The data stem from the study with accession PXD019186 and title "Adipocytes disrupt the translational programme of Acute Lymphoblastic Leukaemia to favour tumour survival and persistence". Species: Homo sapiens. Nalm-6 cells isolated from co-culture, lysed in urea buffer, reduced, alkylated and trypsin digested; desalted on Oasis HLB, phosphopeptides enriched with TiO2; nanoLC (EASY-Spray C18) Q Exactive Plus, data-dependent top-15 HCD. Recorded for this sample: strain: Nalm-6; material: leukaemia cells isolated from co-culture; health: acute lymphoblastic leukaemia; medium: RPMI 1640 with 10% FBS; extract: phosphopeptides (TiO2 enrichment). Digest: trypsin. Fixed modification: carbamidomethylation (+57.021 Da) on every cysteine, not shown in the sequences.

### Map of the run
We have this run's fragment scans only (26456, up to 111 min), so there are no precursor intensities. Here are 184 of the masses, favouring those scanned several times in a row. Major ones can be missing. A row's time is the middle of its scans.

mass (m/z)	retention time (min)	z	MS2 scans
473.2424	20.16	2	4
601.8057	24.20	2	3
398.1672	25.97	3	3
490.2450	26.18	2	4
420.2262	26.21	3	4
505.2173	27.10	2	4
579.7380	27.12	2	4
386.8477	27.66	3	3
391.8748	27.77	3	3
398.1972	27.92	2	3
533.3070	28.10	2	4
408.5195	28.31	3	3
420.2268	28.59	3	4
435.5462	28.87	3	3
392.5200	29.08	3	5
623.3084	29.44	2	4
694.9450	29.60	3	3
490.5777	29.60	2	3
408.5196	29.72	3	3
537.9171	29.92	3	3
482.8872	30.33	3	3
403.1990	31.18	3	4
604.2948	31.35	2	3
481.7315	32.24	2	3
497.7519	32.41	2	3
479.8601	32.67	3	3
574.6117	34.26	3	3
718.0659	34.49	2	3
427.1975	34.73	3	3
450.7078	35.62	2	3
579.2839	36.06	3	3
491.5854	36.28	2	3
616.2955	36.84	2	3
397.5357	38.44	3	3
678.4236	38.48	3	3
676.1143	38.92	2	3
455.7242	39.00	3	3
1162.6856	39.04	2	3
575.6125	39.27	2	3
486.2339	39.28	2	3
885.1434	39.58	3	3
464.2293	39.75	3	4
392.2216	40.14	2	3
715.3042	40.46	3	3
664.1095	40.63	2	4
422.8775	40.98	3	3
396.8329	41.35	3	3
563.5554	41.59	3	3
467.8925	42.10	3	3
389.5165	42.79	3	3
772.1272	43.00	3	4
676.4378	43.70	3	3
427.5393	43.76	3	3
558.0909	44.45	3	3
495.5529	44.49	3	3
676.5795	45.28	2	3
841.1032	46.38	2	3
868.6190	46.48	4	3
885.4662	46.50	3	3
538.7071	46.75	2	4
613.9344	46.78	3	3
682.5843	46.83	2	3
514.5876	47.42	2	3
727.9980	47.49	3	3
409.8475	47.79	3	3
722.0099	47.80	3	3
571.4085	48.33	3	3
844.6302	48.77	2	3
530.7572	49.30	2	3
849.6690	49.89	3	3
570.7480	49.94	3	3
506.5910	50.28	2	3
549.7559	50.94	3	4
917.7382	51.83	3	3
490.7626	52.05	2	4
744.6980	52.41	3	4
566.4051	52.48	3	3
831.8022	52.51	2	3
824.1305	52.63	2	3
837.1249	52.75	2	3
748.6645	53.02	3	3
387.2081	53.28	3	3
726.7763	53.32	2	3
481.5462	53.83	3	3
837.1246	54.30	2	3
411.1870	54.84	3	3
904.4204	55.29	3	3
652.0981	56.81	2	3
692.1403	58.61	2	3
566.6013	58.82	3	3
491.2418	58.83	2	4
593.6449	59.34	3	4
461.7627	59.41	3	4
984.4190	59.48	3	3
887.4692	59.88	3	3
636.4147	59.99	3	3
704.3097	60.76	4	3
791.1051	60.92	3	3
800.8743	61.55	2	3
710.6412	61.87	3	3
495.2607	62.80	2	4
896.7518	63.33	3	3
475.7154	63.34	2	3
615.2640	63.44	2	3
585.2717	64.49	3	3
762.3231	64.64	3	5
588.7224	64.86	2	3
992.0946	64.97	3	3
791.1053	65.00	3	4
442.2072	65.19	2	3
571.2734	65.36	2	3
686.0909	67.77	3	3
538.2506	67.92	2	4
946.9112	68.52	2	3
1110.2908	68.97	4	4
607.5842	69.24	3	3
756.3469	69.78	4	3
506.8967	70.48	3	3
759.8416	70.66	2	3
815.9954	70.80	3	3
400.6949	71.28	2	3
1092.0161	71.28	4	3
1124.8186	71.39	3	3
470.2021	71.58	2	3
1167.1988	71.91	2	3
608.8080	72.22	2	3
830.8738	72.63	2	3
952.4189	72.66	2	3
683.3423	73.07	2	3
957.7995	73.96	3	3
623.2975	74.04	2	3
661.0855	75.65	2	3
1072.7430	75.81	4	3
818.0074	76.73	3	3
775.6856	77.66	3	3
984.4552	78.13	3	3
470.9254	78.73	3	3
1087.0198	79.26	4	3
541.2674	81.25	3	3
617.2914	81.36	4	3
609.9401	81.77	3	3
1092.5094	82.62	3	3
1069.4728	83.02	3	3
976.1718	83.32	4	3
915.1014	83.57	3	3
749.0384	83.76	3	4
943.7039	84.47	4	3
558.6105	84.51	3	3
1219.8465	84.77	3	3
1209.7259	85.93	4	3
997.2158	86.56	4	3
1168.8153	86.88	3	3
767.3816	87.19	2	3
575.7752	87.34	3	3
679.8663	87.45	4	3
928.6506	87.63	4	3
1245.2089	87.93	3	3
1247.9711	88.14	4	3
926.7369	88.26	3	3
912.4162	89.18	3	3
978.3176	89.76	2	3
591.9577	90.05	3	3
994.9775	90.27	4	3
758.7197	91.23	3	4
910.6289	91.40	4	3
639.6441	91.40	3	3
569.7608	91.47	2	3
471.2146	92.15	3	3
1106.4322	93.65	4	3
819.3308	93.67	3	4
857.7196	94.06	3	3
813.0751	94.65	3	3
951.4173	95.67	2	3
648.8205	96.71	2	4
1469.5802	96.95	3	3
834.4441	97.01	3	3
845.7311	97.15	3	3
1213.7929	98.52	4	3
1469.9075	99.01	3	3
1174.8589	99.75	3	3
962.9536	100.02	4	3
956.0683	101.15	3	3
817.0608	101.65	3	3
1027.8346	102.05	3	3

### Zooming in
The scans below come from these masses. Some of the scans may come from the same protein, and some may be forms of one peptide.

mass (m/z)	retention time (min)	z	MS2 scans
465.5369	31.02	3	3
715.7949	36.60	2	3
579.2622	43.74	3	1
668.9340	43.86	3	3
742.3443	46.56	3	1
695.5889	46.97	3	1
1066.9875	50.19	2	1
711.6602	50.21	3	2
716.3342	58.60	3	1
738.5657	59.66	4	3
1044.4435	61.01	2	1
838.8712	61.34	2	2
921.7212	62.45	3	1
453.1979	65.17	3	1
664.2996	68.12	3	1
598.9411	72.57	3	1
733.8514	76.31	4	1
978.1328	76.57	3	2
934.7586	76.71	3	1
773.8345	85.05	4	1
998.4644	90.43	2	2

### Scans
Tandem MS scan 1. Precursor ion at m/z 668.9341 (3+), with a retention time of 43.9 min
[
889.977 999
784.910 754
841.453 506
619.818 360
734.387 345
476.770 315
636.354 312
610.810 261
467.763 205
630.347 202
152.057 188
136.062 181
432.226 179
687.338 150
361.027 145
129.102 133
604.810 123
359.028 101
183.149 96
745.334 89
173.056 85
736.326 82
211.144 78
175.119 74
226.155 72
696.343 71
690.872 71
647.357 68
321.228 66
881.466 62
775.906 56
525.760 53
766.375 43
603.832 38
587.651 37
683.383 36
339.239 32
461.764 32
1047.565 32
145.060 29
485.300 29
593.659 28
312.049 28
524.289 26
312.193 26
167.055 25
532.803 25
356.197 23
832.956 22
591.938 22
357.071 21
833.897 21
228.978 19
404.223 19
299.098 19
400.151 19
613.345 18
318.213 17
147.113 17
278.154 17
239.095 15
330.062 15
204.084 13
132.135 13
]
Fragment assignments:
147.113 y1
278.154 y2
432.226 y4
173.056 b2
129.102 y1-H2O
745.334 y14-H3PO4²⁺
299.098 b4-H2O
400.151 b5-H2O
145.060 a2
Rank 1: DGSGTPSRHSLS[+79.9663]GSS[+79.9663]PGMK
P(correct): 25%
Competing matches: DGSGTPSRHS[+79.9663]LSGSS[+79.9663]PGMK (20%); DGSGTPSRHSLSGS[+79.9663]S[+79.9663]PGMK (10%); DGSGTPSRHS[+79.9663]LS[+79.9663]GSSPGMK (10%)
These differ only in where the modification sits.

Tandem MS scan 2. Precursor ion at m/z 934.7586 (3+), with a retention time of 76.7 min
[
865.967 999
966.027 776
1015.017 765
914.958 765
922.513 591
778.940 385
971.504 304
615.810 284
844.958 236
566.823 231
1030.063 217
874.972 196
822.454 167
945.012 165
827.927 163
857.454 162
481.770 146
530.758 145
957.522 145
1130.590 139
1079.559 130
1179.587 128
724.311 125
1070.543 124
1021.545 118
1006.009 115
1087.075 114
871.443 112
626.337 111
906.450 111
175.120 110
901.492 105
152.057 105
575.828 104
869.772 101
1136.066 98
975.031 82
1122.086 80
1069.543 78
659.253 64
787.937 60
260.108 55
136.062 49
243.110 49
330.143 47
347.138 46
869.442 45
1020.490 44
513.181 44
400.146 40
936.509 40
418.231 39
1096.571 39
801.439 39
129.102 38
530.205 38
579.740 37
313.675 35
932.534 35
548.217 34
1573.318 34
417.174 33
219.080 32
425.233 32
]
Fragment assignments:
175.120 y1
724.311 y5
579.740 y8²⁺
1020.490 y17²⁺
260.108 b3
347.138 b4
548.217 b6
626.337 y5-H3PO4
313.675 y5-H3PO4²⁺
530.758 y8-H3PO4²⁺
615.810 y10-H3PO4²⁺
827.927 y14-H3PO4²⁺
871.443 y15-H3PO4²⁺
914.958 y16-H3PO4²⁺
971.504 y17-H3PO4²⁺
1015.017 y18-H3PO4²⁺
1136.066 y20-H3PO4²⁺
1179.587 y21-H3PO4²⁺
530.205 b6-H2O
659.253 b7-NH3
330.143 internal-SNQ
417.174 internal-SSNQ
Rank 1: AGMSSNQSISSPVLDAVPRT[+79.9663]PS[+79.9663]RER
P(correct): 98%

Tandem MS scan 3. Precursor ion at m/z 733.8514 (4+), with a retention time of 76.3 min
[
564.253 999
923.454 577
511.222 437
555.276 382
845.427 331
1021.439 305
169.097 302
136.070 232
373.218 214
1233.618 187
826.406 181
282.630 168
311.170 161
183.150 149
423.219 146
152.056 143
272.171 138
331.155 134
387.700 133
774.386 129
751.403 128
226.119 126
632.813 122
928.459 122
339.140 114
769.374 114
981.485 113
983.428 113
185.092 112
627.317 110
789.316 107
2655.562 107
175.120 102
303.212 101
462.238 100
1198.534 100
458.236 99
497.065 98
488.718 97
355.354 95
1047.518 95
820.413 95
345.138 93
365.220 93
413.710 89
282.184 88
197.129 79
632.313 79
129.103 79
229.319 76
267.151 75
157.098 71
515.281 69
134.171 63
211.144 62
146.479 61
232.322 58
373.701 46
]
Fragment assignments:
175.120 y1
373.218 y3
1021.439 y9
511.222 y9²⁺
339.140 b4
564.253 b6
282.630 b6²⁺
331.155 b7²⁺
774.386 b8
387.700 b8²⁺
845.427 b9
423.219 b9²⁺
1047.518 b11
826.406 y8-H3PO4
413.710 y8-H3PO4²⁺
923.454 y9-H3PO4
462.238 y9-H3PO4²⁺
1233.618 y12-H3PO4
928.459 b10-H2O
157.098 internal-SP-CO
183.150 internal-PL-CO
185.092 internal-SP
197.129 internal-PV
211.144 internal-PL
226.119 internal-PQ
282.184 internal-PLA
311.170 internal-PVN
345.138 internal-SQE
555.276 internal-PLSQE
Rank 1: HGGSPQPLATTPLSQEPVNPPSEAS[+79.9663]PTR
P(correct): 70%
Competing matches: HGGSPQPLATTPLSQEPVNPPS[+79.9663]EASPTR (15%)
These differ only in where the modification sits.

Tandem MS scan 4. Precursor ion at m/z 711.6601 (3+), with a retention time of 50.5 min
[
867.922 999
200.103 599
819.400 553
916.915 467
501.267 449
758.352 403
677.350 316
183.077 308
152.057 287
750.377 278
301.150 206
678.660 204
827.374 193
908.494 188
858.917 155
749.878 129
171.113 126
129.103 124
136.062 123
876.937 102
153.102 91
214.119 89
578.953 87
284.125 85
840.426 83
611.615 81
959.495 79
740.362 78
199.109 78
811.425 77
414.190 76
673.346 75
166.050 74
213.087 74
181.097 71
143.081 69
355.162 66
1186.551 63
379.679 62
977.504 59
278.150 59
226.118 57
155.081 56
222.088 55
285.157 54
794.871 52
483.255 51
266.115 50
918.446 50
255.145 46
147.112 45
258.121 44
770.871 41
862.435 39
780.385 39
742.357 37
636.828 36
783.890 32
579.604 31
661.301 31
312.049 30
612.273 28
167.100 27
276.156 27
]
Fragment assignments:
147.112 y1
276.156 y2
501.267 y4
661.301 y5
758.352 y6
379.679 y6²⁺
916.915 y17²⁺
611.615 y17³⁺
200.103 b2
301.150 b3
129.103 y1-H2O
483.255 y4-H2O
827.374 y7-H3PO4
414.190 y7-H3PO4²⁺
1186.551 y11-H3PO4
742.357 y14-H3PO4²⁺
770.871 y15-H3PO4²⁺
819.400 y16-H3PO4²⁺
867.922 y17-H3PO4²⁺
918.446 y18-H3PO4²⁺
183.077 b2-NH3
284.125 b3-NH3
155.081 internal-PG
171.113 internal-TP-CO
181.097 internal-TP-H2O
199.109 internal-TP
226.118 internal-PQ
355.162 internal-PQE
Rank 1: AQTPPGPSLSGSKS[+79.9663]PCPQEK
P(correct): 95%

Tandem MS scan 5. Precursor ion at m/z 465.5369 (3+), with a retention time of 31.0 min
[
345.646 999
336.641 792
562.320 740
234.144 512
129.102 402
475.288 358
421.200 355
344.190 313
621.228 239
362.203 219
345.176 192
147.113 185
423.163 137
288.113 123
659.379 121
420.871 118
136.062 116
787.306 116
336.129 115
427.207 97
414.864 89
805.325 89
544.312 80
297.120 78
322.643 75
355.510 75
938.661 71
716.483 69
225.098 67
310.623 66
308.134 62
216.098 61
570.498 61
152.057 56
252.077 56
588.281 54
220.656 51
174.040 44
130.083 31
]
Fragment assignments:
147.113 y1
234.144 y2
362.203 y3
475.288 y4
562.320 y5
659.379 y6
216.098 b2
129.102 y1-H2O
344.190 y3-H2O
345.176 y3-NH3
544.312 y5-H2O
336.129 b3-NH3
423.163 b4-NH3
225.098 internal-SH
Rank 1: QSHSES[+79.9663]PSLQSK
P(correct): 98%

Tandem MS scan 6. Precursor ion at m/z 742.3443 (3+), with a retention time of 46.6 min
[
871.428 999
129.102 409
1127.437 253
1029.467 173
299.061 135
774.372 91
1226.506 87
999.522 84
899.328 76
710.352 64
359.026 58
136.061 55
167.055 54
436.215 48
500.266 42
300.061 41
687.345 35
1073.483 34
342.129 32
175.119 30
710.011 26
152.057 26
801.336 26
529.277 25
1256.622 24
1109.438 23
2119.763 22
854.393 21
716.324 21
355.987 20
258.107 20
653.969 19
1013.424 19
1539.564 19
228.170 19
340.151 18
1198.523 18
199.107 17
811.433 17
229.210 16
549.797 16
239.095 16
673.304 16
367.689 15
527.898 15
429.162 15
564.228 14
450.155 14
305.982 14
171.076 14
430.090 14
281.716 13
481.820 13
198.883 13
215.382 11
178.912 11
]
Fragment assignments:
175.119 y1
529.277 y4
687.345 y6
774.372 y7
871.428 y8
436.215 y8²⁺
999.522 y9
500.266 y9²⁺
549.797 y10²⁺
899.328 b8
1127.437 b10
564.228 b10²⁺
1226.506 b11
854.393 y8-NH3
450.155 b4-H2O
1029.467 b10-H3PO4
1109.438 b10-H2O
1256.622 b12-H3PO4
228.170 internal-VK
258.107 internal-QE
Rank 1: S[+79.9663]RSGSSQELDVKPSASPQER
P(correct): 35%
Competing matches: SRSGS[+79.9663]SQELDVKPSASPQER (20%); SRS[+79.9663]GSSQELDVKPSASPQER (20%); SRSGSS[+79.9663]QELDVKPSASPQER (15%)
These differ only in where the modification sits.

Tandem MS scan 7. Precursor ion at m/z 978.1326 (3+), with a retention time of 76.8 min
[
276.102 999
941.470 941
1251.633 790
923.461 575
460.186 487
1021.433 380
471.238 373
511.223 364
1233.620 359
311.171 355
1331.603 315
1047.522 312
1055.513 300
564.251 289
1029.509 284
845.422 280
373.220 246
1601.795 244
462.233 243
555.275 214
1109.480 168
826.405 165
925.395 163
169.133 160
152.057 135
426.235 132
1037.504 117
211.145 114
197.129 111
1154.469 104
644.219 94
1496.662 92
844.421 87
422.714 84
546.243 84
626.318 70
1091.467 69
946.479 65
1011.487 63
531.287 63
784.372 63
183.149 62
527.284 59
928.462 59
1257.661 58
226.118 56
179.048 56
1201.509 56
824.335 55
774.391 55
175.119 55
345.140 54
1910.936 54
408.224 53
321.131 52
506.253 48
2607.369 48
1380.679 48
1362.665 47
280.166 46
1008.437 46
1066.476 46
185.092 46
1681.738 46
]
Fragment assignments:
175.119 y1
373.220 y3
531.287 y5
1021.433 y9
511.223 y9²⁺
1331.603 y12
564.251 b6
774.391 b8
845.422 b9
946.479 b10
1047.522 b11
1257.661 b13
1601.795 b16
826.405 y8-H3PO4
923.461 y9-H3PO4
462.233 y9-H3PO4²⁺
1037.504 y10-H3PO4
1233.620 y12-H3PO4
1362.665 y13-H3PO4
321.131 b4-H2O
546.243 b6-H2O
928.462 b10-H2O
1029.509 b11-H2O
169.133 internal-PV-CO
183.149 internal-PL-CO
185.092 internal-SP
197.129 internal-PV
211.145 internal-PL
226.118 internal-PQ
311.171 internal-PVN
345.140 internal-SQE
408.224 internal-PVNP
426.235 internal-PLSQ
555.275 internal-PLSQE
Rank 1: HGGSPQPLATTPLSQEPVNPPS[+79.9663]EASPTR
P(correct): 65%
Competing matches: HGGSPQPLATTPLSQEPVNPPSEAS[+79.9663]PTR (25%); HGGSPQPLATTPLS[+79.9663]QEPVNPPSEASPTR (5%)
These differ only in where the modification sits.

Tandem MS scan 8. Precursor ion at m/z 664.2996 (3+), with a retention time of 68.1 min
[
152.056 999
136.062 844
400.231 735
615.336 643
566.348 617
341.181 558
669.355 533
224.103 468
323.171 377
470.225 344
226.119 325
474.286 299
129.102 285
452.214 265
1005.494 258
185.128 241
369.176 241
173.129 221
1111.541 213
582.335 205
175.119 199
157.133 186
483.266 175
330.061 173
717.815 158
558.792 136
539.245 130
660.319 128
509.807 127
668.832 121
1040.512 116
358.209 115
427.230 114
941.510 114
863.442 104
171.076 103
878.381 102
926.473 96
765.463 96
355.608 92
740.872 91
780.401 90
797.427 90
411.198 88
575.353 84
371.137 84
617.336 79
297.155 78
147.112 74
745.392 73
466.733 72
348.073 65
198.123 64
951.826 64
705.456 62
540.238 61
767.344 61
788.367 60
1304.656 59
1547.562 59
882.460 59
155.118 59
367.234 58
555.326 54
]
Fragment assignments:
175.119 y1
400.231 y3
767.344 y6
717.815 y12²⁺
369.176 b4
470.225 b5
483.266 y4-H3PO4
582.335 y5-H3PO4
797.427 y7-H3PO4
878.381 y7-NH3
926.473 y8-H3PO4
1040.512 y9-H3PO4
1111.541 y10-H3PO4
668.832 y12-H3PO4²⁺
452.214 b5-H2O
539.245 b6-H2O
341.181 a4
297.155 internal-PQA
411.198 internal-PQAN
540.238 internal-PQANE
Rank 1: [-17.0265]-QGSITSPQANEQSVT[+79.9663]PQR
P(correct): 99%

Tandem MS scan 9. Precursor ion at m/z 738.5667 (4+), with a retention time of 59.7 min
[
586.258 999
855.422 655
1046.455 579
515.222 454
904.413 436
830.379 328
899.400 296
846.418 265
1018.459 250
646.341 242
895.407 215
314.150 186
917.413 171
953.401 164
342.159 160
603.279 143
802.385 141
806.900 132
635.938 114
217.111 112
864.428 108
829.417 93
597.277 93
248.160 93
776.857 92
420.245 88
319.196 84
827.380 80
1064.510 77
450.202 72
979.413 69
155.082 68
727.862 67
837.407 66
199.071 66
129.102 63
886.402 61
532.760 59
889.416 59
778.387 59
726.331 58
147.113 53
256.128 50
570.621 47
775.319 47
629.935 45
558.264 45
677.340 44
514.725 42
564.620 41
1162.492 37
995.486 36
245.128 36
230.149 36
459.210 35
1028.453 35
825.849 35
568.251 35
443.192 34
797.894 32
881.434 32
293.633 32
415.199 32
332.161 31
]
Fragment assignments:
147.113 y1
248.160 y2
319.196 y3
420.245 y4
646.341 y6
775.319 y13²⁺
825.849 y14²⁺
953.401 y17²⁺
635.938 y17³⁺
515.222 b5
586.258 b6
293.633 b6²⁺
342.159 b7²⁺
830.379 b8
917.413 b9
459.210 b9²⁺
1046.455 b10
129.102 y1-H2O
230.149 y2-H2O
979.413 y9-H3PO4
726.331 y13-H3PO4²⁺
776.857 y14-H3PO4²⁺
827.380 y15-H3PO4²⁺
904.413 y17-H3PO4²⁺
568.251 b6-H2O
899.400 b9-H2O
450.202 b9-H2O²⁺
1028.453 b10-H2O
514.725 b10-H2O²⁺
558.264 a6
802.385 a8
889.416 a9
1018.459 a10
155.082 internal-PG
245.128 internal-PF
256.128 internal-PGT
314.150 internal-PFS-H2O
332.161 internal-PFS
Rank 1: RGEGDAPFSEPGTTSTQRPS[+79.9663]S[+79.9663]PETATK
P(correct): 35%
Competing matches: RGEGDAPFSEPGTTS[+79.9663]TQRPSS[+79.9663]PETATK (30%); RGEGDAPFSEPGTTST[+79.9663]QRPSS[+79.9663]PETATK (20%); RGEGDAPFSEPGTTS[+79.9663]TQRPS[+79.9663]SPETATK (5%)
These differ only in where the modification sits.

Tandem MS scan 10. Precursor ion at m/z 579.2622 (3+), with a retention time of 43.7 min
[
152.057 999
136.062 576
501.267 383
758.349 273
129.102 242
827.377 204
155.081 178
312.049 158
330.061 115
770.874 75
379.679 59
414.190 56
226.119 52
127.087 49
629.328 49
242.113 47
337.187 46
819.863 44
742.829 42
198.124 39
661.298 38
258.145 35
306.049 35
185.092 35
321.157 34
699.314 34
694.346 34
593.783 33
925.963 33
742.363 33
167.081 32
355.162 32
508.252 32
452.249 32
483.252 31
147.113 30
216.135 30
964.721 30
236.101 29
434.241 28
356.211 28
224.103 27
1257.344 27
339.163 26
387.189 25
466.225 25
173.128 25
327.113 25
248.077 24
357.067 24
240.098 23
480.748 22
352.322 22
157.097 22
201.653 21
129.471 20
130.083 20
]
Against scan 4, the neutral mass is about 397.19 Da lighter. Recurring here: scan 4's y1, y4, y5, y6 and y6²⁺.
Fragment assignments:
147.113 y1
501.267 y4
661.298 y5
758.349 y6
379.679 y6²⁺
699.314 y12²⁺
742.829 y13²⁺
819.863 y15²⁺
155.081 b2
339.163 b4
452.249 b5
129.102 y1-H2O
258.145 y2-H2O
387.189 y3-NH3
483.252 y4-H2O
827.377 y7-H3PO4
414.190 y7-H3PO4²⁺
593.783 y11-H3PO4²⁺
742.363 y14-H3PO4²⁺
770.874 y15-H3PO4²⁺
321.157 b4-H2O
434.241 b5-H2O
127.087 a2
224.103 internal-GPS-H2O
242.113 internal-GPS
355.162 internal-PQE
Rank 1: PGPSLSGSKS[+79.9663]PCPQEK
P(correct): 95%

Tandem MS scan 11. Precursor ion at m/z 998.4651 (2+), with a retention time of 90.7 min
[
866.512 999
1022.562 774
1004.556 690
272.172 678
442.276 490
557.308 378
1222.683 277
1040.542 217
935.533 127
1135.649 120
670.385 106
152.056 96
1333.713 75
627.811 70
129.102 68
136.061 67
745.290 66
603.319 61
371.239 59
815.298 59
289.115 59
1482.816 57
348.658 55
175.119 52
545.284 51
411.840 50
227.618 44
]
Fragment assignments:
175.119 y1
272.172 y2
371.239 y3
442.276 y4
557.308 y5
670.385 y6
866.512 y8
935.533 y9-H3PO4
1022.562 y10-H3PO4
1135.649 y11-H3PO4
1222.683 y12-H3PO4
745.290 b8-H2O
289.115 internal-SSN
Rank 1: AGMSSNQSISS[+79.9663]PVLDAVPR
P(correct): 98%

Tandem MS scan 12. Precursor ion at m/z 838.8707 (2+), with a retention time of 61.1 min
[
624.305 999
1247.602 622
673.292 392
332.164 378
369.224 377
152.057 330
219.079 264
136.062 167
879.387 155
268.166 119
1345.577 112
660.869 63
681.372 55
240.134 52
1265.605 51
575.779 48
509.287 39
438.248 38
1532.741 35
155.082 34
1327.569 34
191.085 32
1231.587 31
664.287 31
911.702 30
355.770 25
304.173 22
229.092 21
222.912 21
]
Fragment assignments:
369.224 y3
1345.577 y12
673.292 y12²⁺
219.079 b2
332.164 b3
438.248 y4-H3PO4
509.287 y5-H3PO4
681.372 y7-H3PO4
575.779 y11-H3PO4²⁺
1247.602 y12-H3PO4
1327.569 y12-H2O
624.305 y12-H3PO4²⁺
664.287 y12-H2O²⁺
155.082 b2-CH4SO
268.166 b3-CH4SO
191.085 a2
Rank 1: M[+15.9949]ALPPQEDATAS[+79.9663]PPR
P(correct): 98%

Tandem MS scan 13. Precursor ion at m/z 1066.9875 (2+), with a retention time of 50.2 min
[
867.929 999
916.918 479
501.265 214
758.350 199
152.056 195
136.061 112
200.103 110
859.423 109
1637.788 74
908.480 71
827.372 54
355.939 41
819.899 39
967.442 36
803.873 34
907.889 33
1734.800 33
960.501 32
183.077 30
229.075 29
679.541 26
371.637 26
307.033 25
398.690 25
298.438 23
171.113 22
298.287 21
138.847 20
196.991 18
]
The same neutral mass as scan 4, in a different charge state and at about the same time. Recurring here: scan 4's b2, y4, y6 and y17²⁺.
Fragment assignments:
501.265 y4
758.350 y6
916.918 y17²⁺
967.442 y18²⁺
200.103 b2
827.372 y7-H3PO4
1637.788 y16-H3PO4
867.929 y17-H3PO4²⁺
183.077 b2-NH3
Rank 1: AQTPPGPSLSGSKS[+79.9663]PCPQEK
P(correct): 80%

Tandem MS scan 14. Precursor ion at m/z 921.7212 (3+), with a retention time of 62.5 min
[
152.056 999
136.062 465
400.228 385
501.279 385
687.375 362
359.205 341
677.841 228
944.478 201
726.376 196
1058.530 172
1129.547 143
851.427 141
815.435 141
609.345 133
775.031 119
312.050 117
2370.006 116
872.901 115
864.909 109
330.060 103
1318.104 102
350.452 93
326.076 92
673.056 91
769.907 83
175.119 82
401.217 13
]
Fragment assignments:
175.119 y1
400.228 y3
501.279 y4
687.375 y6
815.435 y7
944.478 y8
1058.530 y9
1129.547 y10
677.841 y12²⁺
326.076 b3
Rank 1: SGT[+79.9663]PPRQGS[+79.9663]ITS[+79.9663]PQANEQSVTPQR
P(correct): 40%
Competing matches: SGT[+79.9663]PPRQGSIT[+79.9663]S[+79.9663]PQANEQSVTPQR (20%); S[+79.9663]GTPPRQGS[+79.9663]ITS[+79.9663]PQANEQSVTPQR (10%); SGT[+79.9663]PPRQGS[+79.9663]IT[+79.9663]SPQANEQSVTPQR (5%)
These differ only in where the modification sits.

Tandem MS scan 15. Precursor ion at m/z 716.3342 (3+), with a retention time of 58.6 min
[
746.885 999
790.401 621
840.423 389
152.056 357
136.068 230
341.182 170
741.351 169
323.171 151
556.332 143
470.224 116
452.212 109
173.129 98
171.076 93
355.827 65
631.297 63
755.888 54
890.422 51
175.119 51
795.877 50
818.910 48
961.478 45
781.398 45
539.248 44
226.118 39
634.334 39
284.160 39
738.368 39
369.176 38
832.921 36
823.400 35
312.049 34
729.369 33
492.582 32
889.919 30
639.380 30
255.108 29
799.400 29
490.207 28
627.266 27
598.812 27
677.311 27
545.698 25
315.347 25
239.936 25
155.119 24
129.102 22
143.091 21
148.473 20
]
Against scan 8, the neutral mass is about 156.10 Da heavier. The peaks in common include scan 8's b4, b5 and y1. Moved by the same mass, divided by the ion's charge: that scan's y3 to 556.332 (y4 here), y12²⁺ to 795.877 (y13²⁺ here).
Fragment assignments:
175.119 y1
556.332 y4
795.877 y13²⁺
889.919 y15²⁺
369.176 b4
470.224 b5
639.380 y5-H3PO4
598.812 y10-H3PO4²⁺
634.334 y11-H3PO4²⁺
746.885 y13-H3PO4²⁺
790.401 y14-H3PO4²⁺
452.212 b5-H2O
539.248 b6-H2O
341.182 a4
226.118 internal-PQ
890.422 y15²⁺ 13C
Rank 1: [-17.0265]-QGSITSPQANEQSVT[+79.9663]PQRR
P(correct): 75%
Competing matches: [-17.0265]-QGSITSPQANEQS[+79.9663]VTPQRR (10%)
These differ only in where the modification sits.

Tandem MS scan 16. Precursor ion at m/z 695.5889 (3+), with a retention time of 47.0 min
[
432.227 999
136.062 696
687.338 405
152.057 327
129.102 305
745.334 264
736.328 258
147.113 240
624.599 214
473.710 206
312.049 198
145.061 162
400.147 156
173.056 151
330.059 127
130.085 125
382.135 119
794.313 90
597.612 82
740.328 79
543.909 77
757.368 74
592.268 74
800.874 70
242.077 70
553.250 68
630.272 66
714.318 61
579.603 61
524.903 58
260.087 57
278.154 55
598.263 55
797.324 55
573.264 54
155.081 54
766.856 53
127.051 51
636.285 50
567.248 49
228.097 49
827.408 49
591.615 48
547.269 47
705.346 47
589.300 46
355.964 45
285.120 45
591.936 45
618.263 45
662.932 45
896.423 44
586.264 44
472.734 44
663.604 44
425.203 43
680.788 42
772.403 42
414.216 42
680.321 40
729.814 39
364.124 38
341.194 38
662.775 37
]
Fragment assignments:
147.113 y1
278.154 y2
432.227 y4
173.056 b2
260.087 b3
129.102 y1-H2O
130.085 y1-NH3
414.216 y4-H2O
745.334 y14-H3PO4²⁺
242.077 b3-H2O
400.147 b5-H3PO4
740.328 b8-H3PO4
145.061 a2
662.932 precursor-H3PO4³⁺
341.194 internal-PSR
Rank 1: DGSGT[+79.9663]PSRHSLS[+79.9663]GSS[+79.9663]PGMK
P(correct): 25%
Competing matches: DGSGT[+79.9663]PSRHS[+79.9663]LSGSS[+79.9663]PGMK (15%); DGSGT[+79.9663]PSRHS[+79.9663]LS[+79.9663]GSSPGMK (10%); DGSGT[+79.9663]PSRHSLSGS[+79.9663]S[+79.9663]PGMK (5%)
These differ only in where the modification sits.

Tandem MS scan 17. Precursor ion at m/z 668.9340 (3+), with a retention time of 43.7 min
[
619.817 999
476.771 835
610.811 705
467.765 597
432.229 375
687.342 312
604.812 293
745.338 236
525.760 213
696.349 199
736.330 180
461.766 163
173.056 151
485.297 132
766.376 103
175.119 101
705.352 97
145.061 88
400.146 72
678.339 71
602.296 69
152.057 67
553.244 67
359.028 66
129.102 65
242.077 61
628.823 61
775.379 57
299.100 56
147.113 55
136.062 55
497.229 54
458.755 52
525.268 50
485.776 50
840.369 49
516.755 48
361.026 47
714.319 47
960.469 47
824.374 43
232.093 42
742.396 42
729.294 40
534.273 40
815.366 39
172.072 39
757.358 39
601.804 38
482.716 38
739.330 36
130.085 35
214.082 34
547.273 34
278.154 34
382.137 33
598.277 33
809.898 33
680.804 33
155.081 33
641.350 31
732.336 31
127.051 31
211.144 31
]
Fragment assignments:
147.113 y1
278.154 y2
432.229 y4
173.056 b2
129.102 y1-H2O
130.085 y1-NH3
732.336 y8-H3PO4
745.338 y14-H3PO4²⁺
824.374 y16-H3PO4²⁺
242.077 b3-H2O
299.100 b4-H2O
400.146 b5-H2O
482.716 b10-H3PO4²⁺
145.061 a2
232.093 a3
Rank 1: DGSGTPSRHS[+79.9663]LSGSS[+79.9663]PGMK
P(correct): 30%
Competing matches: DGSGT[+79.9663]PSRHSLSGSS[+79.9663]PGMK (15%); DGSGTPSRHS[+79.9663]LS[+79.9663]GSSPGMK (10%); DGSGT[+79.9663]PSRHSLS[+79.9663]GSSPGMK (10%)
These differ only in where the modification sits.

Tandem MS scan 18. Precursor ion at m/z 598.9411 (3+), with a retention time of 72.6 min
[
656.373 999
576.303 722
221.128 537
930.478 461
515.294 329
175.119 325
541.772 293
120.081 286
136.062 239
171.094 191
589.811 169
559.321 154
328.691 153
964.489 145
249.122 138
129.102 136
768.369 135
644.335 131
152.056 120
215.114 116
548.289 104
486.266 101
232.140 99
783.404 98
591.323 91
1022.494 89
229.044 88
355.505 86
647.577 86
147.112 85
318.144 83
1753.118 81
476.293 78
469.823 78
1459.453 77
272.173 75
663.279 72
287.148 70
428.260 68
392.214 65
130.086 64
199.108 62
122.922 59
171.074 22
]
Fragment assignments:
175.119 y1
272.173 y2
559.321 y5
656.373 y6
328.691 y6²⁺
199.108 b2
663.279 b6
Rank 1: TPSS[+79.9663]PLQSCTPSLSPR
P(correct): 50%
Competing matches: TPS[+79.9663]SPLQSCTPSLSPR (15%); TPSSPLQS[+79.9663]CTPSLSPR (10%); TPSSPLQSCT[+79.9663]PSLSPR (5%)
These differ only in where the modification sits.

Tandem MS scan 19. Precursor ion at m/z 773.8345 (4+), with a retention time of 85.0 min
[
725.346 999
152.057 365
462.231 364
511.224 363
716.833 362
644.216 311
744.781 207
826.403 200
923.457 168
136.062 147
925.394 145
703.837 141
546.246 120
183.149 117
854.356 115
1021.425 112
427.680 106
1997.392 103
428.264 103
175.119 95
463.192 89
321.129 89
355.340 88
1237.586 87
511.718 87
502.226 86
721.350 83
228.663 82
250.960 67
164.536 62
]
Fragment assignments:
175.119 y1
1021.425 y9
511.224 y9²⁺
644.216 b6
854.356 b8
427.680 b8²⁺
925.394 b9
463.192 b9²⁺
826.403 y8-H3PO4
923.457 y9-H3PO4
462.231 y9-H3PO4²⁺
502.226 y9-H2O²⁺
321.129 b4-H3PO4
546.246 b6-H3PO4
703.837 b14-H3PO4²⁺
Rank 1: HGGS[+79.9663]PQPLATT[+79.9663]PLSQEPVNPPSEAS[+79.9663]PTR
P(correct): 50%
Competing matches: HGGS[+79.9663]PQPLATTPLS[+79.9663]QEPVNPPSEAS[+79.9663]PTR (15%); HGGS[+79.9663]PQPLAT[+79.9663]TPLSQEPVNPPSEAS[+79.9663]PTR (5%); HGGS[+79.9663]PQPLATT[+79.9663]PLSQEPVNPPSEASPT[+79.9663]R (5%)
These differ only in where the modification sits.

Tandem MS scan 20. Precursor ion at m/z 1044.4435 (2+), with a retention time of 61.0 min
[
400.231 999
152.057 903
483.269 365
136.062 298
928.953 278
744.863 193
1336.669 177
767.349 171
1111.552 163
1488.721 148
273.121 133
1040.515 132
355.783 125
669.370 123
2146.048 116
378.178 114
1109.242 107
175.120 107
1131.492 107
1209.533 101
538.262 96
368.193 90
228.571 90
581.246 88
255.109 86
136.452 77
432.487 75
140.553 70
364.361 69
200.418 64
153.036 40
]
Compared with scan 8, this peptide measures about 97.00 Da heavier. Shared peaks include that scan's y1, y3 and y6.
Fragment assignments:
175.120 y1
400.231 y3
581.246 y4
767.349 y6
1209.533 y10
273.121 b3
483.269 y4-H3PO4
669.370 y6-H3PO4
1040.515 y9-H3PO4
1111.552 y10-H3PO4
1336.669 y12-H3PO4
255.109 b3-H2O
368.193 b4-H2O
Rank 1: QGSITS[+79.9663]PQANEQSVT[+79.9663]PQR
P(correct): 80%
Competing matches: QGSIT[+79.9663]SPQANEQSVT[+79.9663]PQR (5%)
These differ only in where the modification sits.

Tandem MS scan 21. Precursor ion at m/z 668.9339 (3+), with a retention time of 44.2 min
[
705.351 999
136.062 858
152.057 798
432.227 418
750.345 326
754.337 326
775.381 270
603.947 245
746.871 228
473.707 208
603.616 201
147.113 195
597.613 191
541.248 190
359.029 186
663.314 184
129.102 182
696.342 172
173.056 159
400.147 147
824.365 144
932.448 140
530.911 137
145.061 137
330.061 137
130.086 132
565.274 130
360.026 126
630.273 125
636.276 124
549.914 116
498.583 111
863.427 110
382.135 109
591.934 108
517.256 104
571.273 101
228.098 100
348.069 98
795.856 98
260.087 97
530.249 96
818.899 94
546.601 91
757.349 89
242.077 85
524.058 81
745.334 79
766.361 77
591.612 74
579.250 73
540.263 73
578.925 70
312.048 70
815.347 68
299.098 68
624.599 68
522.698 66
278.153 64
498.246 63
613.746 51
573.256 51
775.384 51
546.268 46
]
Fragment assignments:
147.113 y1
278.153 y2
432.227 y4
663.314 y7
750.345 y8
863.427 y9
754.337 y14²⁺
173.056 b2
260.087 b3
129.102 y1-H2O
130.086 y1-NH3
932.448 y10-H3PO4
705.351 y14-H3PO4²⁺
745.334 y14-H2O²⁺
795.856 y15-H3PO4²⁺
824.365 y16-H3PO4²⁺
242.077 b3-H2O
299.098 b4-H2O
400.147 b5-H3PO4
522.698 b10-H3PO4²⁺
145.061 a2
636.276 precursor-H3PO4³⁺
Rank 1: DGSGT[+79.9663]PSRHS[+79.9663]LSGSSPGMK
P(correct): 75%
Competing matches: DGSGT[+79.9663]PS[+79.9663]RHSLSGSSPGMK (25%)
These differ only in where the modification sits.

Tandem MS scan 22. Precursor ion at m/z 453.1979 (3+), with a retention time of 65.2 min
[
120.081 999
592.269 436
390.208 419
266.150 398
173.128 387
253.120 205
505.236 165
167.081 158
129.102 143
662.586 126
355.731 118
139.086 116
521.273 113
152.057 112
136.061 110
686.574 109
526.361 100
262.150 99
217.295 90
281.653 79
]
Fragment assignments:
262.150 y2
390.208 y3
505.236 y4
253.120 y4²⁺
592.269 y5
167.081 b2-H3PO4
266.150 b3-H3PO4
521.273 b6-H3PO4
120.081 immonium F
Rank 1: S[+79.9663]PVPSAFSDQSR
P(correct): 99%

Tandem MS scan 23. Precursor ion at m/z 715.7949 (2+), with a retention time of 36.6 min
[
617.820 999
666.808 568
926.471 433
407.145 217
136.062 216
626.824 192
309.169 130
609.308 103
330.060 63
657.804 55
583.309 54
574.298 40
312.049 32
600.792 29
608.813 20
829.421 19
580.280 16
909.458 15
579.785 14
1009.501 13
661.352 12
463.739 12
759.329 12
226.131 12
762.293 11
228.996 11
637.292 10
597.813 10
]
Fragment assignments:
574.298 y5
829.421 y8
926.471 y9
463.739 y9²⁺
909.458 y9-NH3
1009.501 y10-H3PO4
583.309 y11-H3PO4²⁺
226.131 b2-H3PO4
407.145 b3-H3PO4
759.329 b7-H3PO4
666.808 precursor-H3PO4²⁺
Rank 1: S[+79.9663]RT[+79.9663]PPSAPSQSR
P(correct): 90%

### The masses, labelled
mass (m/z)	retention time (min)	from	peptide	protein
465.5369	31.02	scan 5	QSHSES[+79.9663]PSLQSK	SRRM2
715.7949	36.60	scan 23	S[+79.9663]RT[+79.9663]PPSAPSQSR	SRRM2
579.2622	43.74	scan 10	PGPSLSGSKS[+79.9663]PCPQEK	SRRM2
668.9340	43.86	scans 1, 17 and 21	DGSGT[+79.9663]PSRHS[+79.9663]LSGSSPGMK (site uncertain)	SRRM2
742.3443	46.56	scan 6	S[+79.9663]RSGSSQELDVKPSASPQER (site uncertain)	SRRM2
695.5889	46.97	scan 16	DGSGT[+79.9663]PSRHSLS[+79.9663]GSS[+79.9663]PGMK (only a guess)	SRRM2, if the peptide is right
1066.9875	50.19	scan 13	AQTPPGPSLSGSKS[+79.9663]PCPQEK (uncertain)	SRRM2, if the peptide is right
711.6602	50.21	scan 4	AQTPPGPSLSGSKS[+79.9663]PCPQEK	SRRM2
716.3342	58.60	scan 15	[-17.0265]-QGSITSPQANEQSVT[+79.9663]PQRR (site uncertain)	SRRM2
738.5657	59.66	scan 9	RGEGDAPFSEPGTTSTQRPS[+79.9663]S[+79.9663]PETATK (site uncertain)	SRRM2
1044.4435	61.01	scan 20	QGSITS[+79.9663]PQANEQSVT[+79.9663]PQR (site uncertain)	SRRM2
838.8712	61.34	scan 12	M[+15.9949]ALPPQEDATAS[+79.9663]PPR	SRRM2
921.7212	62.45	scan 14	SGT[+79.9663]PPRQGS[+79.9663]ITS[+79.9663]PQANEQSVTPQR (only a guess)	SRRM2, if the peptide is right
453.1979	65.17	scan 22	S[+79.9663]PVPSAFSDQSR	SRRM2
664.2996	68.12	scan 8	[-17.0265]-QGSITSPQANEQSVT[+79.9663]PQR	SRRM2
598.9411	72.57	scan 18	TPSS[+79.9663]PLQSCTPSLSPR (site uncertain)	ACD
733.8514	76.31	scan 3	HGGSPQPLATTPLSQEPVNPPSEAS[+79.9663]PTR (site uncertain)	SRRM2
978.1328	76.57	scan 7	HGGSPQPLATTPLSQEPVNPPS[+79.9663]EASPTR (site uncertain)	SRRM2
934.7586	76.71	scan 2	AGMSSNQSISSPVLDAVPRT[+79.9663]PS[+79.9663]RER	SRRM2
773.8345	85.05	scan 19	HGGS[+79.9663]PQPLATT[+79.9663]PLSQEPVNPPSEAS[+79.9663]PTR (uncertain)	SRRM2, if the peptide is right
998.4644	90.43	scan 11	AGMSSNQSISS[+79.9663]PVLDAVPR	SRRM2

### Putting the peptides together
- Scans 2, 3, 4, 5, 6, 7, 8, 9, 10, 11, 12, 15, 20, 21, 22 and 23: 14 peptides of Serine/arginine repetitive matrix protein 2 (SRRM2, Q9UQ35). These scans cover residues 303-329, 374-401, 852-870, 1001-1020, 1078-1089, 1168-1182, 1394-1418, 1449-1467, 1537-1556, 2407-2418 and 2449-2460 of its 2752 residues. Scans 1, 13, 14, 16, 17 and 19 may belong here too.